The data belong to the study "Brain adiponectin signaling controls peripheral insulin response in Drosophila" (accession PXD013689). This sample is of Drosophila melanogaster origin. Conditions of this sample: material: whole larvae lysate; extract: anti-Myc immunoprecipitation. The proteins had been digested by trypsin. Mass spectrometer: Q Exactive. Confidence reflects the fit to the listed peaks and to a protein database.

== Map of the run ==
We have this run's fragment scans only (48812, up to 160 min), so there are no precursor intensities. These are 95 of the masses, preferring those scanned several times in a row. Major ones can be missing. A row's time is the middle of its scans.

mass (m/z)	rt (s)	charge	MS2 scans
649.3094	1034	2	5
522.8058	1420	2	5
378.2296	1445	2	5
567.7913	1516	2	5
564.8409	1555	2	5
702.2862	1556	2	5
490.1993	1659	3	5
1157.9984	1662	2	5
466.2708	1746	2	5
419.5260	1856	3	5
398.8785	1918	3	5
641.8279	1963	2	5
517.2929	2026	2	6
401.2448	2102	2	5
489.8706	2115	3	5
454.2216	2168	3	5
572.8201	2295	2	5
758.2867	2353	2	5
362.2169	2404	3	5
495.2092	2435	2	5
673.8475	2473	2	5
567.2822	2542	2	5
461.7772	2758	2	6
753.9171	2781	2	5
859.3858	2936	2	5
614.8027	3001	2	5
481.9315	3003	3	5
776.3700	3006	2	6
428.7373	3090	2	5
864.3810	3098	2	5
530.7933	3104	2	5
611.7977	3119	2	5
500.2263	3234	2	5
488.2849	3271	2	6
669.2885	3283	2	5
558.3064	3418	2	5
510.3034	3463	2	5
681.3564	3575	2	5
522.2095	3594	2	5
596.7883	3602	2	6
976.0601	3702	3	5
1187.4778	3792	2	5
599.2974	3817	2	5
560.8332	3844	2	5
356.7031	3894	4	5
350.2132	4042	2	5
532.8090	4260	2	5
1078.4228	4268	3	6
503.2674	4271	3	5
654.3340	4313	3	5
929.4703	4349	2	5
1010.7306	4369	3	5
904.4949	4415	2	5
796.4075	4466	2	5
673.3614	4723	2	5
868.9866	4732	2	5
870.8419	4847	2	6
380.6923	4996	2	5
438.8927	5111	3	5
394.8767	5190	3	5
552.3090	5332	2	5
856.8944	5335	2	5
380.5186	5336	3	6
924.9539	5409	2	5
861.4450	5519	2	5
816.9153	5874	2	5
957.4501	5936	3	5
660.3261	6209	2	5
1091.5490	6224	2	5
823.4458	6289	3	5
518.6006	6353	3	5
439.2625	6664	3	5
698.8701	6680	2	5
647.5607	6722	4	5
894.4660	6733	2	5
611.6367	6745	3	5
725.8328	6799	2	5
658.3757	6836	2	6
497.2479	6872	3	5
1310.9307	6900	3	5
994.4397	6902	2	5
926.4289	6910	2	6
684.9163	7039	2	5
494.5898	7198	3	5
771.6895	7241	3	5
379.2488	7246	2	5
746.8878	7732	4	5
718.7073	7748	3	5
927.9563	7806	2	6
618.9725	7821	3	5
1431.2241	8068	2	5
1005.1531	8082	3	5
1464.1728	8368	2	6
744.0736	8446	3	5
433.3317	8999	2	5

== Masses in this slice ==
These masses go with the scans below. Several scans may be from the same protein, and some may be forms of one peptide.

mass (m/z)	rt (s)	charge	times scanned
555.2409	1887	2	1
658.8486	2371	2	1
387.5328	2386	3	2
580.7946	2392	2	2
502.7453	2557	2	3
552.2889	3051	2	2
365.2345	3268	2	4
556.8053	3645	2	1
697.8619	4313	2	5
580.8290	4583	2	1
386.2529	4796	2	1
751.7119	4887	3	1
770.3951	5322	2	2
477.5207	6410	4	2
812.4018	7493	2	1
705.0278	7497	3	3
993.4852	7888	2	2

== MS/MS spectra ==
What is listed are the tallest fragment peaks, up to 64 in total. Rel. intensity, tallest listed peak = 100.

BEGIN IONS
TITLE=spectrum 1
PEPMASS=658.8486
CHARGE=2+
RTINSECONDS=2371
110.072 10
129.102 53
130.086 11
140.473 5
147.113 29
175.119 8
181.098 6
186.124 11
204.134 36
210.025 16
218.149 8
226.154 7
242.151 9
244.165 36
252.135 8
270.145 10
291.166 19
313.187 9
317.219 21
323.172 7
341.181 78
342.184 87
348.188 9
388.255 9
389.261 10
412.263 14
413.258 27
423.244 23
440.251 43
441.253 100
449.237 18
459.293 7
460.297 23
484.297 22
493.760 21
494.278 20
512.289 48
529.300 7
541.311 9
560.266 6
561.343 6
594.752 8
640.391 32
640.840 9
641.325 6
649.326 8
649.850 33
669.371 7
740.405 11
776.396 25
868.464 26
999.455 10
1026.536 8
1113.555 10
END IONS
Peak identities: 147.113: y1, 204.134: y2, 291.166: y3, 348.188: y4, 449.237: y5, 776.396: y9, 541.311: b5, 669.371: b7, 740.405: b8, 868.464: b9, 1026.536: b11, 1113.555: b12, 129.102: y1-18, 130.086: y1-17, 186.124: y2-18, 560.266: y6-17, 649.850: prec-18^2+
Assignment: GRDLVGAAQTGSGK 0.99
From: Probable ATP-dependent RNA helicase pitchoune (pit, Q9VD51)

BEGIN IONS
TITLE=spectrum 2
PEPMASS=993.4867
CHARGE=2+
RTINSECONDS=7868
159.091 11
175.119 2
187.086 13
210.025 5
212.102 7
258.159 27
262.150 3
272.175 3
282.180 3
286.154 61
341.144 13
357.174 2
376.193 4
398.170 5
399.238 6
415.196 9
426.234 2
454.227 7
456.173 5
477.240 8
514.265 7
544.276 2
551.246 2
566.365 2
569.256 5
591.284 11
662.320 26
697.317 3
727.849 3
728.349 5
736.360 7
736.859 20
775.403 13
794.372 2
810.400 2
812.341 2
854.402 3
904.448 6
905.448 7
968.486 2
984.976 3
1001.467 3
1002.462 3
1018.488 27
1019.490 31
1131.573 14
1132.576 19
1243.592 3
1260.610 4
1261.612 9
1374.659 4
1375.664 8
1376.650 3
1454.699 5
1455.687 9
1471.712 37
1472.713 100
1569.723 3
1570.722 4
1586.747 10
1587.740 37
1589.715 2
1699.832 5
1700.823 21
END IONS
Peak identities: 175.119: y1, 262.150: y2, 376.193: y3, 477.240: y4, 591.284: y5, 662.320: y6, 775.403: y7, 904.448: y8, 1018.488: y9, 1131.573: y10, 1260.610: y11, 1374.659: y12, 1471.712: y13, 736.360: y13^2+, 1586.747: y14, 1699.832: y15, 286.154: b2, 399.238: b3, 514.265: b4, 854.402: b7, 1001.467: y9-17, 1243.592: y11-17, 727.849: y13-17^2+, 1569.723: y14-17, 258.159: a2, 212.102: internal-PN, 341.144: internal-PNE, 357.174: internal-NEI, 415.196: internal-WLD, 454.227: internal-PNEI, 456.173: internal-DPNE, 697.317: internal-PNEINE, 159.091: imm. W, 728.349: y13-17^2+ M+1, 736.859: y13^2+ M+1, 905.448: y8 M+1, 1002.462: y9-17 M+1, 1019.490: y9 M+1, 1132.576: y10 M+1, 1261.612: y11 M+1, 1375.664: y12 M+1, 1472.713: y13 M+1, 1570.722: y14-17 M+1, 1587.740: y14 M+1, 1700.823: y15 M+1
Assignment: VWLDPNEINEIANTNSR picked at isotope +1 0.85
From: Large ribosomal subunit protein eL19 (RpL19, P36241)

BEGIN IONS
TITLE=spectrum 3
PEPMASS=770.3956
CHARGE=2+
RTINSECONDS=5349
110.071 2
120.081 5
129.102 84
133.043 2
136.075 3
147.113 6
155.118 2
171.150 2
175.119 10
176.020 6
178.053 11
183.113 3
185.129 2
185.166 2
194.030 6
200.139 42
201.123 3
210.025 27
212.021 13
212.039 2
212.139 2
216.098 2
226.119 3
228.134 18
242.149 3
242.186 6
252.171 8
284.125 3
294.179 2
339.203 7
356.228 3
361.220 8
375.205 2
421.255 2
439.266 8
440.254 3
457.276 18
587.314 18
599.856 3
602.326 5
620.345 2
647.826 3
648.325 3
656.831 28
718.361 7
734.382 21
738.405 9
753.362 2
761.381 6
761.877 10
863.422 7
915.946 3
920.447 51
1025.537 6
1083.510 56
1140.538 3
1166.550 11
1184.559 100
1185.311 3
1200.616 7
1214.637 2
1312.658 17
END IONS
Peak identities: 175.119: y1, 361.220: y3, 587.314: y5, 734.382: y6, 863.422: y7, 920.447: y8, 1083.510: y9, 1184.559: y10, 1312.658: y11, 656.831: y11^2+, 228.134: b2, 356.228: b3, 457.276: b4, 620.345: b5, 1166.550: y10-18, 647.826: y11-18^2+, 339.203: b3-17, 439.266: b4-18, 440.254: b4-17, 602.326: b5-18, 200.139: a2, 761.381: prec-18^2+, 761.877: prec-17^2+, 242.186: internal-LK, 120.081: imm. F, 136.075: imm. Y, 648.325: y11-18^2+ M+1
Assignment: NLKTYGEFPESVR 0.99
From: Eukaryotic translation initiation factor 4C (eIF1A, Q9NJB4)

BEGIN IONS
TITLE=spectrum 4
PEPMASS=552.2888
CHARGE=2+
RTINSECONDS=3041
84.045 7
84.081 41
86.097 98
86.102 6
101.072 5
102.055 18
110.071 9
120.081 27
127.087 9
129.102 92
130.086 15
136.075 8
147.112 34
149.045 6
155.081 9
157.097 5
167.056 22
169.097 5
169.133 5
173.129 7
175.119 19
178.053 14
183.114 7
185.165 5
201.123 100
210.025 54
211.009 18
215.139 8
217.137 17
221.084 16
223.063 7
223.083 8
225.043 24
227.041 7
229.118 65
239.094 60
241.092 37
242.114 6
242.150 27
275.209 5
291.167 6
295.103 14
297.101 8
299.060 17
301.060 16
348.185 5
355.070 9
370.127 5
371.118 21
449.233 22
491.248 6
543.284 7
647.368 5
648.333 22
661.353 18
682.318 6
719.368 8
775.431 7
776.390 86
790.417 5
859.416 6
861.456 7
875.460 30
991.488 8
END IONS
Against scan 1, this peptide measures about 213.12 Da lighter. Shared peaks include scan 1's y1, y3, y4, y5 and y9.
Peak identities: 147.112: y1, 291.167: y3, 348.185: y4, 449.233: y5, 648.333: y7, 719.368: y8, 776.390: y9, 875.460: y10, 229.118: b2, 129.102: y1-18, 130.086: y1-17, 201.123: a2, 543.284: prec-18^2+, 84.045: imm. Q-17, 84.081: imm. K-17, 86.097: imm. L/I, 101.072: imm. Q
Assignment: DLVGAAQTGSGK 0.99
From: Probable ATP-dependent RNA helicase pitchoune (pit, Q9VD51)

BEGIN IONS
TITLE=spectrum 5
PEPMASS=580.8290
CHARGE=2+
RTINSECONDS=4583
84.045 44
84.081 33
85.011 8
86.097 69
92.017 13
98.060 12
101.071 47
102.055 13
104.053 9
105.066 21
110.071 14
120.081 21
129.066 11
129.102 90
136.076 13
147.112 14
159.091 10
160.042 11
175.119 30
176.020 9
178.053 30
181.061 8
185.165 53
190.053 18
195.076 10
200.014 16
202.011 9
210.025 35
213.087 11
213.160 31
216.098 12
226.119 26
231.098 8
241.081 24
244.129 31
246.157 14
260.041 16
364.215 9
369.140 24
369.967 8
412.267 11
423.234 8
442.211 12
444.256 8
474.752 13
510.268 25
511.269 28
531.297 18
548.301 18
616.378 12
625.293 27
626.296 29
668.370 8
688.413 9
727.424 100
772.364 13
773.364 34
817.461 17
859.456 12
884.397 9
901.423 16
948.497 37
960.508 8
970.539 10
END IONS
Peak identities: 147.112: y1, 412.267: y3, 688.413: y5, 817.461: y6, 948.497: y7, 474.752: y7^2+, 531.297: y8^2+, 213.160: b2, 129.102: y1-18, 185.165: a2, 84.045: imm. E-18, 84.081: imm. K-17, 86.097: imm. L/I, 102.055: imm. E, 104.053: imm. M, 110.071: imm. H, 136.076: imm. Y
Assignment: VLMEYIHKK 0.99
From: Large ribosomal subunit protein eL19 (RpL19, P36241)

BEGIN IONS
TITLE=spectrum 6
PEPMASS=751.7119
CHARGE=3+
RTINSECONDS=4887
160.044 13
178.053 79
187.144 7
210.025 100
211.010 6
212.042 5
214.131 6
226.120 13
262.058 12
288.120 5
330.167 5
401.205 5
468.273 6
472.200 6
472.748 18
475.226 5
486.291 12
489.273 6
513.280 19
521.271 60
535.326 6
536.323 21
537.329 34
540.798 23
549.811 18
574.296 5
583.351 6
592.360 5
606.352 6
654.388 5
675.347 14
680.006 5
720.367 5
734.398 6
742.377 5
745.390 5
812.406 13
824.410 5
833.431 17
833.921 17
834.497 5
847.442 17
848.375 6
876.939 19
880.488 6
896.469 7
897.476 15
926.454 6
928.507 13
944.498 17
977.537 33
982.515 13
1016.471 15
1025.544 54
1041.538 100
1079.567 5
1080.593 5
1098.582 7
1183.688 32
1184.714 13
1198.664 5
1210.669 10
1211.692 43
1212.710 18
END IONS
Peak identities: 475.226: y4, 574.296: y5, 675.347: y6, 812.406: y7, 982.515: y9, 720.367: y13^2+, 876.939: y16^2+, 926.454: y17^2+, 680.006: y19^3+, 330.167: b3, 401.205: b4, 214.131: y2-18, 824.410: y15-18^2+, 187.144: a2
Assignment: ITDAVSPEKDVDGLHTVNEGR picked at isotope +1 0.90
From: C-1-tetrahydrofolate synthase, cytoplasmic (pug, O96553)

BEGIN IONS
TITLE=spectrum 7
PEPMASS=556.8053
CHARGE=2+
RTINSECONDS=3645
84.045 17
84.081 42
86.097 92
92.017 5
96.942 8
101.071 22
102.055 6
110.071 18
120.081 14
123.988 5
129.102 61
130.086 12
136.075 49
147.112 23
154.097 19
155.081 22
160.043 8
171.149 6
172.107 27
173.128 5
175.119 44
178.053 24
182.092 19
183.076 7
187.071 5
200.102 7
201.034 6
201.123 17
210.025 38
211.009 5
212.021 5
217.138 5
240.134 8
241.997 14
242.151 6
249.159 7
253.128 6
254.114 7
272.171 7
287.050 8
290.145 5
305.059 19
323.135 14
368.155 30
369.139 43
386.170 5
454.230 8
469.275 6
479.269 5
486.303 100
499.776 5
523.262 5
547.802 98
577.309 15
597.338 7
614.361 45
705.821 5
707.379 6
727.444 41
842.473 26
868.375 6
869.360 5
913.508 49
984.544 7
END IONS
Peak identities: 175.119: y1, 486.303: y4, 614.361: y5, 727.444: y6, 842.473: y7, 913.508: y8, 984.544: y9, 200.102: b2, 386.170: b4, 469.275: y4-17, 597.338: y5-17, 182.092: b2-18, 183.076: b2-17, 253.128: b3-18, 254.114: b3-17, 368.155: b4-18, 369.139: b4-17, 101.071: a1, 172.107: a2, 547.802: prec-18^2+, 187.071: internal-AD, 242.151: internal-IQ, 454.230: internal-DIQP, 84.045: imm. Q-17, 86.097: imm. L/I
Assignment: QAADIQPTLR 0.99
From: GH26015p (Dmel\CG8888, Q7K3N4)

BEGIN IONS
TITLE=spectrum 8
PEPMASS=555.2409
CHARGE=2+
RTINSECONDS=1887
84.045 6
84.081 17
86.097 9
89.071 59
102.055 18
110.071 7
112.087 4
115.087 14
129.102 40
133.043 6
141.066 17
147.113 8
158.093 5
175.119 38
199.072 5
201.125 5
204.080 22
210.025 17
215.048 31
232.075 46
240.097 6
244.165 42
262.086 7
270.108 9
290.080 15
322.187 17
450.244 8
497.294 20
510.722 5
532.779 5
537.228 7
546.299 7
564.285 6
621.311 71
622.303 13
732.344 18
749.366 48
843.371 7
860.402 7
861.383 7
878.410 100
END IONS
Peak identities: 175.119: y1, 322.187: y2, 450.244: y3, 564.285: y4, 621.311: y5, 749.366: y6, 878.410: y7, 232.075: b2, 158.093: y1-17, 732.344: y6-17, 860.402: y7-18, 861.383: y7-17, 510.722: y8-18^2+, 204.080: a2, 262.086: internal-C(cam)E-28, 290.080: internal-C(cam)E, 84.045: imm. E-18, 102.055: imm. E, 112.087: imm. R-17, 133.043: imm. C(cam)
Assignment: AC(cam)EQGNQFR 0.99
From: C-1-tetrahydrofolate synthase, cytoplasmic (pug, O96553)

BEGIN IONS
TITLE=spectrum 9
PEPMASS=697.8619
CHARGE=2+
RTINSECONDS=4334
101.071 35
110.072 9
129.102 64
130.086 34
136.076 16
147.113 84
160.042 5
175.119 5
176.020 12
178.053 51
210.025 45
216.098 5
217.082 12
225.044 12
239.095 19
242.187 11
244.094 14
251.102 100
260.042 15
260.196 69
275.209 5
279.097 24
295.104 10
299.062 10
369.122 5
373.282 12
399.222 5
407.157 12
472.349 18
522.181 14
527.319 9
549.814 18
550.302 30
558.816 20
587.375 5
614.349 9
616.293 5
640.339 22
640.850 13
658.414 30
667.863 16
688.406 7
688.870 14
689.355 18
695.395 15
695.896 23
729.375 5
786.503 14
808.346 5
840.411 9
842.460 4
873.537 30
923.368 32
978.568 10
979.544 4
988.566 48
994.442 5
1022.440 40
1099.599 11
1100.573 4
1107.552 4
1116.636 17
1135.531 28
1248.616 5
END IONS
Peak identities: 147.113: y1, 260.196: y2, 373.282: y3, 472.349: y4, 587.375: y5, 658.414: y6, 786.503: y7, 873.537: y8, 988.566: y9, 1116.636: y10, 558.816: y10^2+, 640.339: y11^2+, 279.097: b2, 407.157: b3, 522.181: b4, 808.346: b7, 923.368: b8, 1022.440: b9, 1135.531: b10, 1248.616: b11, 129.102: y1-18, 130.086: y1-17, 242.187: y2-18, 1099.599: y10-17, 549.814: y10-18^2+, 550.302: y10-17^2+, 616.293: b11-17^2+, 251.102: a2, 994.442: a9, 689.355: prec-17^2+, 216.098: internal-QD-28, 244.094: internal-QD, 399.222: internal-ADVI, 101.071: imm. Q, 136.076: imm. Y
Assignment: DYQDSKADVILK 0.99
From: Eukaryotic translation initiation factor 4C (eIF1A, Q9NJB4)

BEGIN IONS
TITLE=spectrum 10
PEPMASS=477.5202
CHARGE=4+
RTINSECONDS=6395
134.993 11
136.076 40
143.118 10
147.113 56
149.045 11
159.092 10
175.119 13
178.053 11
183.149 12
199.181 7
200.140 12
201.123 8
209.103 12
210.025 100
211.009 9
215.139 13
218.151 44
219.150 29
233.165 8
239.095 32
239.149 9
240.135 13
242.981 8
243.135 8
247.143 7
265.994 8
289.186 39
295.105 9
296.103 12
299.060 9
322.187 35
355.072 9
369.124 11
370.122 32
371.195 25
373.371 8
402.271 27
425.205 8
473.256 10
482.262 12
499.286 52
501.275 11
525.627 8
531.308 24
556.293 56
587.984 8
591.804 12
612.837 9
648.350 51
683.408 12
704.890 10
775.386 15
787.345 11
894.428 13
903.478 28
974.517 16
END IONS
Peak identities: 147.113: y1, 218.151: y2, 289.186: y3, 402.271: y4, 531.308: y5, 775.386: y7, 903.478: y8, 974.517: y9, 556.293: y10^2+, 371.195: y10^3+, 612.837: y11^2+, 648.350: y12^2+, 704.890: y13^2+, 499.286: b4, 683.408: b6, 200.140: y2-18, 201.123: y2-17, 239.149: b2-18, 240.135: b2-17, 482.262: b4-17, 473.256: prec-17^4+, 209.103: internal-HA, 215.139: internal-EL-28, 243.135: internal-EL, 322.187: internal-ALH
Assignment: KQELIALHAKEDEIAAK 0.99
From: Large ribosomal subunit protein eL19 (RpL19, P36241)

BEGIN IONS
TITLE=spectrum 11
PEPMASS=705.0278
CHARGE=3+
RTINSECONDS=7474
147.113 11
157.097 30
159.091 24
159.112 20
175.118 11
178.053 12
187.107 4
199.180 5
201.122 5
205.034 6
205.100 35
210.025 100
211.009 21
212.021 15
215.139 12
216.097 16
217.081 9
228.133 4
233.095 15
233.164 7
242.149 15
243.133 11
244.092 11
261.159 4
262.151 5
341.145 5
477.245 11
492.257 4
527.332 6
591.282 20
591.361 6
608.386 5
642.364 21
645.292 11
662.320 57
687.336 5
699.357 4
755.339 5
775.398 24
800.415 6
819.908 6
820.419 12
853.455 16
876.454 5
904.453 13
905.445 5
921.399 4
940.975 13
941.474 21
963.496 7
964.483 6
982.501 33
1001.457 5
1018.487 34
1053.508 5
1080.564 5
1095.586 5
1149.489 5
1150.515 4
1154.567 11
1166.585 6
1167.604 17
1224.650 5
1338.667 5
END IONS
Peak identities: 175.118: y1, 262.151: y2, 477.245: y4, 591.282: y5, 662.320: y6, 775.398: y7, 904.453: y8, 1018.487: y9, 527.332: b4, 642.364: b5, 853.455: b7, 982.501: b8, 1095.586: b9, 1338.667: b11, 645.292: y6-17, 1001.457: y9-17, 964.483: b8-18, 699.357: prec-17^3+, 341.145: internal-PNE, 159.091: imm. W
Assignment: KVWLDPNEINEIANTNSR 0.99
From: Large ribosomal subunit protein eL19 (RpL19, P36241)

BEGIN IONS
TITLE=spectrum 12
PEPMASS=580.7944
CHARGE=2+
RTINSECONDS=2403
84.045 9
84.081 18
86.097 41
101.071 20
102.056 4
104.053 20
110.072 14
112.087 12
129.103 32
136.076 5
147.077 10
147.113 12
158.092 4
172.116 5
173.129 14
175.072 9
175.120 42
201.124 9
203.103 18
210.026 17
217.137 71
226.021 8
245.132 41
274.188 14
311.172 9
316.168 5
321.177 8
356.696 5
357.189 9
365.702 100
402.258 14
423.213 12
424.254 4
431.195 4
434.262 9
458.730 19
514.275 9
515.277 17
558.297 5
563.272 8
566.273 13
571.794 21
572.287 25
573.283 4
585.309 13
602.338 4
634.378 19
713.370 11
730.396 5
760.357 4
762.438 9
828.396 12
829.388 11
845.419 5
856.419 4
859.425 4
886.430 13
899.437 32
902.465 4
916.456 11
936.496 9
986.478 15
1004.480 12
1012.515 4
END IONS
Peak identities: 175.120: y1, 402.258: y3, 602.338: y5, 730.396: y6, 365.702: y6^2+, 845.419: y7, 423.213: y7^2+, 916.456: y8, 458.730: y8^2+, 515.277: y9^2+, 245.132: b2, 316.168: b3, 431.195: b4, 986.478: b9, 158.092: y1-17, 514.275: y4-17, 585.309: y5-17, 713.370: y6-17, 356.696: y6-18^2+, 357.189: y6-17^2+, 828.396: y7-17, 899.437: y8-17, 1012.515: y9-17, 217.137: a2, 571.794: prec-18^2+, 572.287: prec-17^2+, 84.045: imm. E-18, 86.097: imm. L/I, 101.071: imm. Q, 102.056: imm. E, 104.053: imm. M, 112.087: imm. R-17
Assignment: MLADQAEARR 0.99
From: Large ribosomal subunit protein eL19 (RpL19, P36241)

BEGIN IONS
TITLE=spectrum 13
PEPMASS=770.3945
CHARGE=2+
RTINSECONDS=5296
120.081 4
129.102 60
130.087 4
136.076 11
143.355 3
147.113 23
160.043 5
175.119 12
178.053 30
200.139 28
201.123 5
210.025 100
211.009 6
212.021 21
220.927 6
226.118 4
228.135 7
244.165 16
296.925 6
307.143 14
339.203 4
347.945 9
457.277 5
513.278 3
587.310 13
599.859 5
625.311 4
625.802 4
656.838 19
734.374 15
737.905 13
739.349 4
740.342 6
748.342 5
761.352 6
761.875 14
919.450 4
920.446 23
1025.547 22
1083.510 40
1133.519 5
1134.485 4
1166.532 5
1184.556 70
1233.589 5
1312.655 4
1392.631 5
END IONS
Same precursor as scan 3. The peaks in common include scan 3's y1, y5, y6, y8, y9, y10, y11 and y11^2+.
Peak identities: 175.119: y1, 587.310: y5, 734.374: y6, 920.446: y8, 1083.510: y9, 1184.556: y10, 1312.655: y11, 656.838: y11^2+, 228.135: b2, 457.277: b4, 1166.532: y10-18, 339.203: b3-17, 200.139: a2, 761.875: prec-17^2+, 120.081: imm. F, 136.076: imm. Y
Assignment: NLKTYGEFPESVR 0.99
From: Eukaryotic translation initiation factor 4C (eIF1A, Q9NJB4)

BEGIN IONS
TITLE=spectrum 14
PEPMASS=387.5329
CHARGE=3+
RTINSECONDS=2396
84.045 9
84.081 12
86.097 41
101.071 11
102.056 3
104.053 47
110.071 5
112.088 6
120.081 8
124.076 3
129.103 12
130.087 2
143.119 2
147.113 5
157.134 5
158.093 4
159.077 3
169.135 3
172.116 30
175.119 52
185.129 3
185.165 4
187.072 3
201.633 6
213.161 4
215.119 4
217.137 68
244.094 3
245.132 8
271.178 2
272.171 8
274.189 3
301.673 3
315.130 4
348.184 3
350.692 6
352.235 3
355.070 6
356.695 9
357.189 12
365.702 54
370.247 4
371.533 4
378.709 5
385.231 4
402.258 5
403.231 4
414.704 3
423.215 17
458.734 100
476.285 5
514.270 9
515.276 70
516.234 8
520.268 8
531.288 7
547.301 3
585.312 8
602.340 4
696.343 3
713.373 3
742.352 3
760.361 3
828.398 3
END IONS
The same neutral mass as scan 12, in a different charge state and at about the same time. Recurring here: scan 12's b2, y1, y3, y5, y6^2+, y7^2+, y8^2+ and y9^2+.
Peak identities: 175.119: y1, 402.258: y3, 201.633: y3^2+, 602.340: y5, 301.673: y5^2+, 365.702: y6^2+, 423.215: y7^2+, 458.734: y8^2+, 515.276: y9^2+, 245.132: b2, 158.093: y1-17, 385.231: y3-17, 514.270: y4-17, 585.312: y5-17, 713.373: y6-17, 356.695: y6-18^2+, 357.189: y6-17^2+, 828.398: y7-17, 414.704: y7-17^2+, 217.137: a2, 157.134: internal-LA-28, 159.077: internal-AD-28, 185.129: internal-LA, 187.072: internal-AD, 244.094: internal-DQ, 315.130: internal-ADQ, 84.045: imm. E-18, 86.097: imm. L/I, 101.071: imm. Q, 102.056: imm. E, 104.053: imm. M, 112.088: imm. R-17
Assignment: MLADQAEARR 0.99
From: Large ribosomal subunit protein eL19 (RpL19, P36241)

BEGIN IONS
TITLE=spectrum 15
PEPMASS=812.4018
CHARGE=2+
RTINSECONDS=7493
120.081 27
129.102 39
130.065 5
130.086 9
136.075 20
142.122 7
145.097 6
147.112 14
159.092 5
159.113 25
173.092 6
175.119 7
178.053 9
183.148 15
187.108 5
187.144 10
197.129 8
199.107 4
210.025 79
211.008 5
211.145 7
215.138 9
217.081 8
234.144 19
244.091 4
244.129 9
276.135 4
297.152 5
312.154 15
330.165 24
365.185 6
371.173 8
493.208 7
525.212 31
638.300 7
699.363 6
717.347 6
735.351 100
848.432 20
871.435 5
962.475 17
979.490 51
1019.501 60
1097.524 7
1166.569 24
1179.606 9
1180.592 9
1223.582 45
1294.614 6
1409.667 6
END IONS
Peak identities: 147.112: y1, 234.144: y2, 365.185: y3, 525.212: y4, 638.300: y5, 735.351: y6, 848.432: y7, 962.475: y8, 1019.501: y9, 1166.569: y10, 1223.582: y11, 1294.614: y12, 1409.667: y13, 215.138: b2, 330.165: b3, 129.102: y1-18, 130.086: y1-17, 717.347: y6-18, 197.129: b2-18, 312.154: b3-18, 871.435: b9-18, 187.144: a2, 183.148: internal-LP-28, 211.145: internal-LP, 217.081: internal-TD, 244.091: internal-DAG, 276.135: internal-AGF, 371.173: internal-PIC(cam), 120.081: imm. F
Assignment: LTDAGFGNLPIC(cam)MSK 0.90
From: C-1-tetrahydrofolate synthase, cytoplasmic (pug, O96553)
Another precursor seems to contribute: TAAAESLPYLLDC(cam)AK (2+, m/z 811.91): 173.092: b2, 244.129: b3, 493.208: y4, 979.490: y8, 1179.606: y10

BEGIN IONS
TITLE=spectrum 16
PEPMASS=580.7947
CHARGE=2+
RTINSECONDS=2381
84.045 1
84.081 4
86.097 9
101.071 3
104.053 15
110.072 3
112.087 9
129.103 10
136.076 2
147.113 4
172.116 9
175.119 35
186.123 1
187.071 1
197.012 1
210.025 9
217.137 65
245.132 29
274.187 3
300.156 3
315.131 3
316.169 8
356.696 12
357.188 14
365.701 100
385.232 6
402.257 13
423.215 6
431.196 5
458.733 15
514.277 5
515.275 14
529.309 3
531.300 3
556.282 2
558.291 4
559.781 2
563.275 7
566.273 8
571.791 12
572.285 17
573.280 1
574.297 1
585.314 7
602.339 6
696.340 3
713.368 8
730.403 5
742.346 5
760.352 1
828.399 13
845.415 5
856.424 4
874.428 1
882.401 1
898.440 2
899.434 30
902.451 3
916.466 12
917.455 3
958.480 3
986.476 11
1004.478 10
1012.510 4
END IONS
Same precursor as scan 12 and at about the same time. Recurring here: scan 12's y3, y5, y6^2+, y7, y7^2+, y8, y8^2+ and y9^2+.
Peak identities: 175.119: y1, 402.257: y3, 531.300: y4, 602.339: y5, 365.701: y6^2+, 845.415: y7, 423.215: y7^2+, 916.466: y8, 458.733: y8^2+, 515.275: y9^2+, 245.132: b2, 316.169: b3, 431.196: b4, 986.476: b9, 385.232: y3-17, 514.277: y4-17, 585.314: y5-17, 713.368: y6-17, 356.696: y6-18^2+, 357.188: y6-17^2+, 828.399: y7-17, 898.440: y8-18, 899.434: y8-17, 1012.510: y9-17, 217.137: a2, 958.480: a9, 571.791: prec-18^2+, 572.285: prec-17^2+, 187.071: internal-AD, 300.156: internal-LAD, 315.131: internal-ADQ, 84.045: imm. E-18, 86.097: imm. L/I, 101.071: imm. Q, 104.053: imm. M, 112.087: imm. R-17
Assignment: MLADQAEARR 0.99
From: Large ribosomal subunit protein eL19 (RpL19, P36241)

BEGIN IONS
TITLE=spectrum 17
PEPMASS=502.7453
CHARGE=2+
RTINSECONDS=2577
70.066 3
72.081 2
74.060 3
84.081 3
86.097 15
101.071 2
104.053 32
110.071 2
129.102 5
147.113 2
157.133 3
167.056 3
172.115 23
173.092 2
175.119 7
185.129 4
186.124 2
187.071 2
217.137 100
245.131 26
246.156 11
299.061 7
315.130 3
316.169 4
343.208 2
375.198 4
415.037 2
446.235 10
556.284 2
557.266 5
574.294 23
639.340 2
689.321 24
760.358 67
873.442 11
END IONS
Against scan 12, this peptide measures about 156.10 Da lighter. The peaks in common include that scan's b2, b3 and y1. Moved by the same mass: scan 12's y3 to 246.156 (y2 here), y5 to 446.235 (y4 here), y6 to 574.294 (y5 here), y7 to 689.321 (y6 here), y8 to 760.358 (y7 here).
Peak identities: 175.119: y1, 246.156: y2, 375.198: y3, 446.235: y4, 574.294: y5, 689.321: y6, 760.358: y7, 873.442: y8, 245.131: b2, 316.169: b3, 556.284: y5-18, 557.266: y5-17, 217.137: a2, 157.133: internal-LA-28, 185.129: internal-LA, 187.071: internal-AD, 315.130: internal-ADQ, 86.097: imm. L/I, 101.071: imm. Q, 104.053: imm. M
Assignment: MLADQAEAR 0.99
From: Large ribosomal subunit protein eL19 (RpL19, P36241)

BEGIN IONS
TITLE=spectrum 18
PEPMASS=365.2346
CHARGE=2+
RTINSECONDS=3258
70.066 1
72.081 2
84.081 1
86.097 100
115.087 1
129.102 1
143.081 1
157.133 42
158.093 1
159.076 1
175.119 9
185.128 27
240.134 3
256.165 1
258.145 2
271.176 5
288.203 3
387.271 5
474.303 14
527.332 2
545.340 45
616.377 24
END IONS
Peak identities: 175.119: y1, 288.203: y2, 387.271: y3, 474.303: y4, 545.340: y5, 616.377: y6, 185.128: b2, 256.165: b3, 158.093: y1-17, 271.176: y2-17, 527.332: y5-18, 157.133: a2, 115.087: internal-AA-28, 143.081: internal-AA, 159.076: internal-AS, 240.134: internal-ASV-18, 258.145: internal-ASV, 72.081: imm. V, 86.097: imm. L/I
Assignment: LAASVLR 0.99
From: Large ribosomal subunit protein eL19 (RpL19, P36241)

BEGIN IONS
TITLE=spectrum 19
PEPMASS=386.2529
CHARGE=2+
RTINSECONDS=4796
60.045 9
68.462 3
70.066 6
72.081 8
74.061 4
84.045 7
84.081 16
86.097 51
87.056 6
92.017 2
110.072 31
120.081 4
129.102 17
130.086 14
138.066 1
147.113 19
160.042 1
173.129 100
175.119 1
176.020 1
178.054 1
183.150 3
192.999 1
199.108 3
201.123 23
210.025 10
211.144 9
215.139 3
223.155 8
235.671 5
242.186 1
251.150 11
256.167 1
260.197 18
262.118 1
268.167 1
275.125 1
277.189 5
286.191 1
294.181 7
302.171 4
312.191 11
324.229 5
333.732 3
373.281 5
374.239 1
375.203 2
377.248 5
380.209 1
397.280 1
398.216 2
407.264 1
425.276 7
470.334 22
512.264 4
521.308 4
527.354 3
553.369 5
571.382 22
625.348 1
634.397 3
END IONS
Peak identities: 147.113: y1, 260.197: y2, 373.281: y3, 470.334: y4, 235.671: y4^2+, 571.382: y5, 286.191: y5^2+, 201.123: b2, 302.171: b3, 129.102: y1-18, 130.086: y1-17, 242.186: y2-18, 553.369: y5-18, 277.189: y5-18^2+, 333.732: y6-18^2+, 60.045: a1, 173.129: a2, 377.248: prec-18^2+, 183.150: internal-PL-28, 199.108: internal-TP, 211.144: internal-PL, 215.139: internal-LT, 294.181: internal-LTP-18, 312.191: internal-LTP, 324.229: internal-PLL, 425.276: internal-LTPL, 70.066: imm. P, 74.061: imm. T, 84.081: imm. K-17, 86.097: imm. L/I
Assignment: SLTPLLK 0.99
From: Probable ATP-dependent RNA helicase pitchoune (pit, Q9VD51)

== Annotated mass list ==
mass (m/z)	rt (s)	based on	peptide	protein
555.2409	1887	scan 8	AC(cam)EQGNQFR	pug
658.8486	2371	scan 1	GRDLVGAAQTGSGK	pit
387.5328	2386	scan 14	MLADQAEARR	RpL19
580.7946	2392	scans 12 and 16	MLADQAEARR	RpL19
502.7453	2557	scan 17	MLADQAEAR	RpL19
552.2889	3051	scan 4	DLVGAAQTGSGK	pit
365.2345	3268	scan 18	LAASVLR	RpL19
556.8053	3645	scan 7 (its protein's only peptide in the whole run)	QAADIQPTLR	GH26015p (Q7K3N4) (rests on one peptide)
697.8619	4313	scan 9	DYQDSKADVILK	eIF1A
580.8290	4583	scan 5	VLMEYIHKK	RpL19
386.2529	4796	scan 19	SLTPLLK	pit
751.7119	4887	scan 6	ITDAVSPEKDVDGLHTVNEGR picked at isotope +1	pug
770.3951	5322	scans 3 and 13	NLKTYGEFPESVR	eIF1A
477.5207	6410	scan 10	KQELIALHAKEDEIAAK	RpL19
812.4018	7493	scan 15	LTDAGFGNLPIC(cam)MSK	pug
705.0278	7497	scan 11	KVWLDPNEINEIANTNSR	RpL19
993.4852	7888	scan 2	VWLDPNEINEIANTNSR picked at isotope +1	RpL19

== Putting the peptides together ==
- Scans 1, 4 and 19: 3 peptides of Probable ATP-dependent RNA helicase pitchoune (pit, Q9VD51). These scans cover residues 217-237 of its 680 residues.
- Scans 2, 5, 10, 11, 12, 14, 16, 17 and 18: 7 peptides of Large ribosomal subunit protein eL19 (RpL19, P36241). These scans cover residues 10-16, 21-38, 137-145, 154-163 and 181-197 of its 203 residues.
- Scans 3, 9 and 13: 2 peptides of Eukaryotic translation initiation factor 4C (eIF1A, Q9NJB4). These scans cover residues 83-94 and 102-114 of its 148 residues.
- Scans 6, 8 and 15: 3 peptides of C-1-tetrahydrofolate synthase, cytoplasmic (pug, O96553). These scans cover residues 148-168, 838-846 and 885-899 of its 968 residues.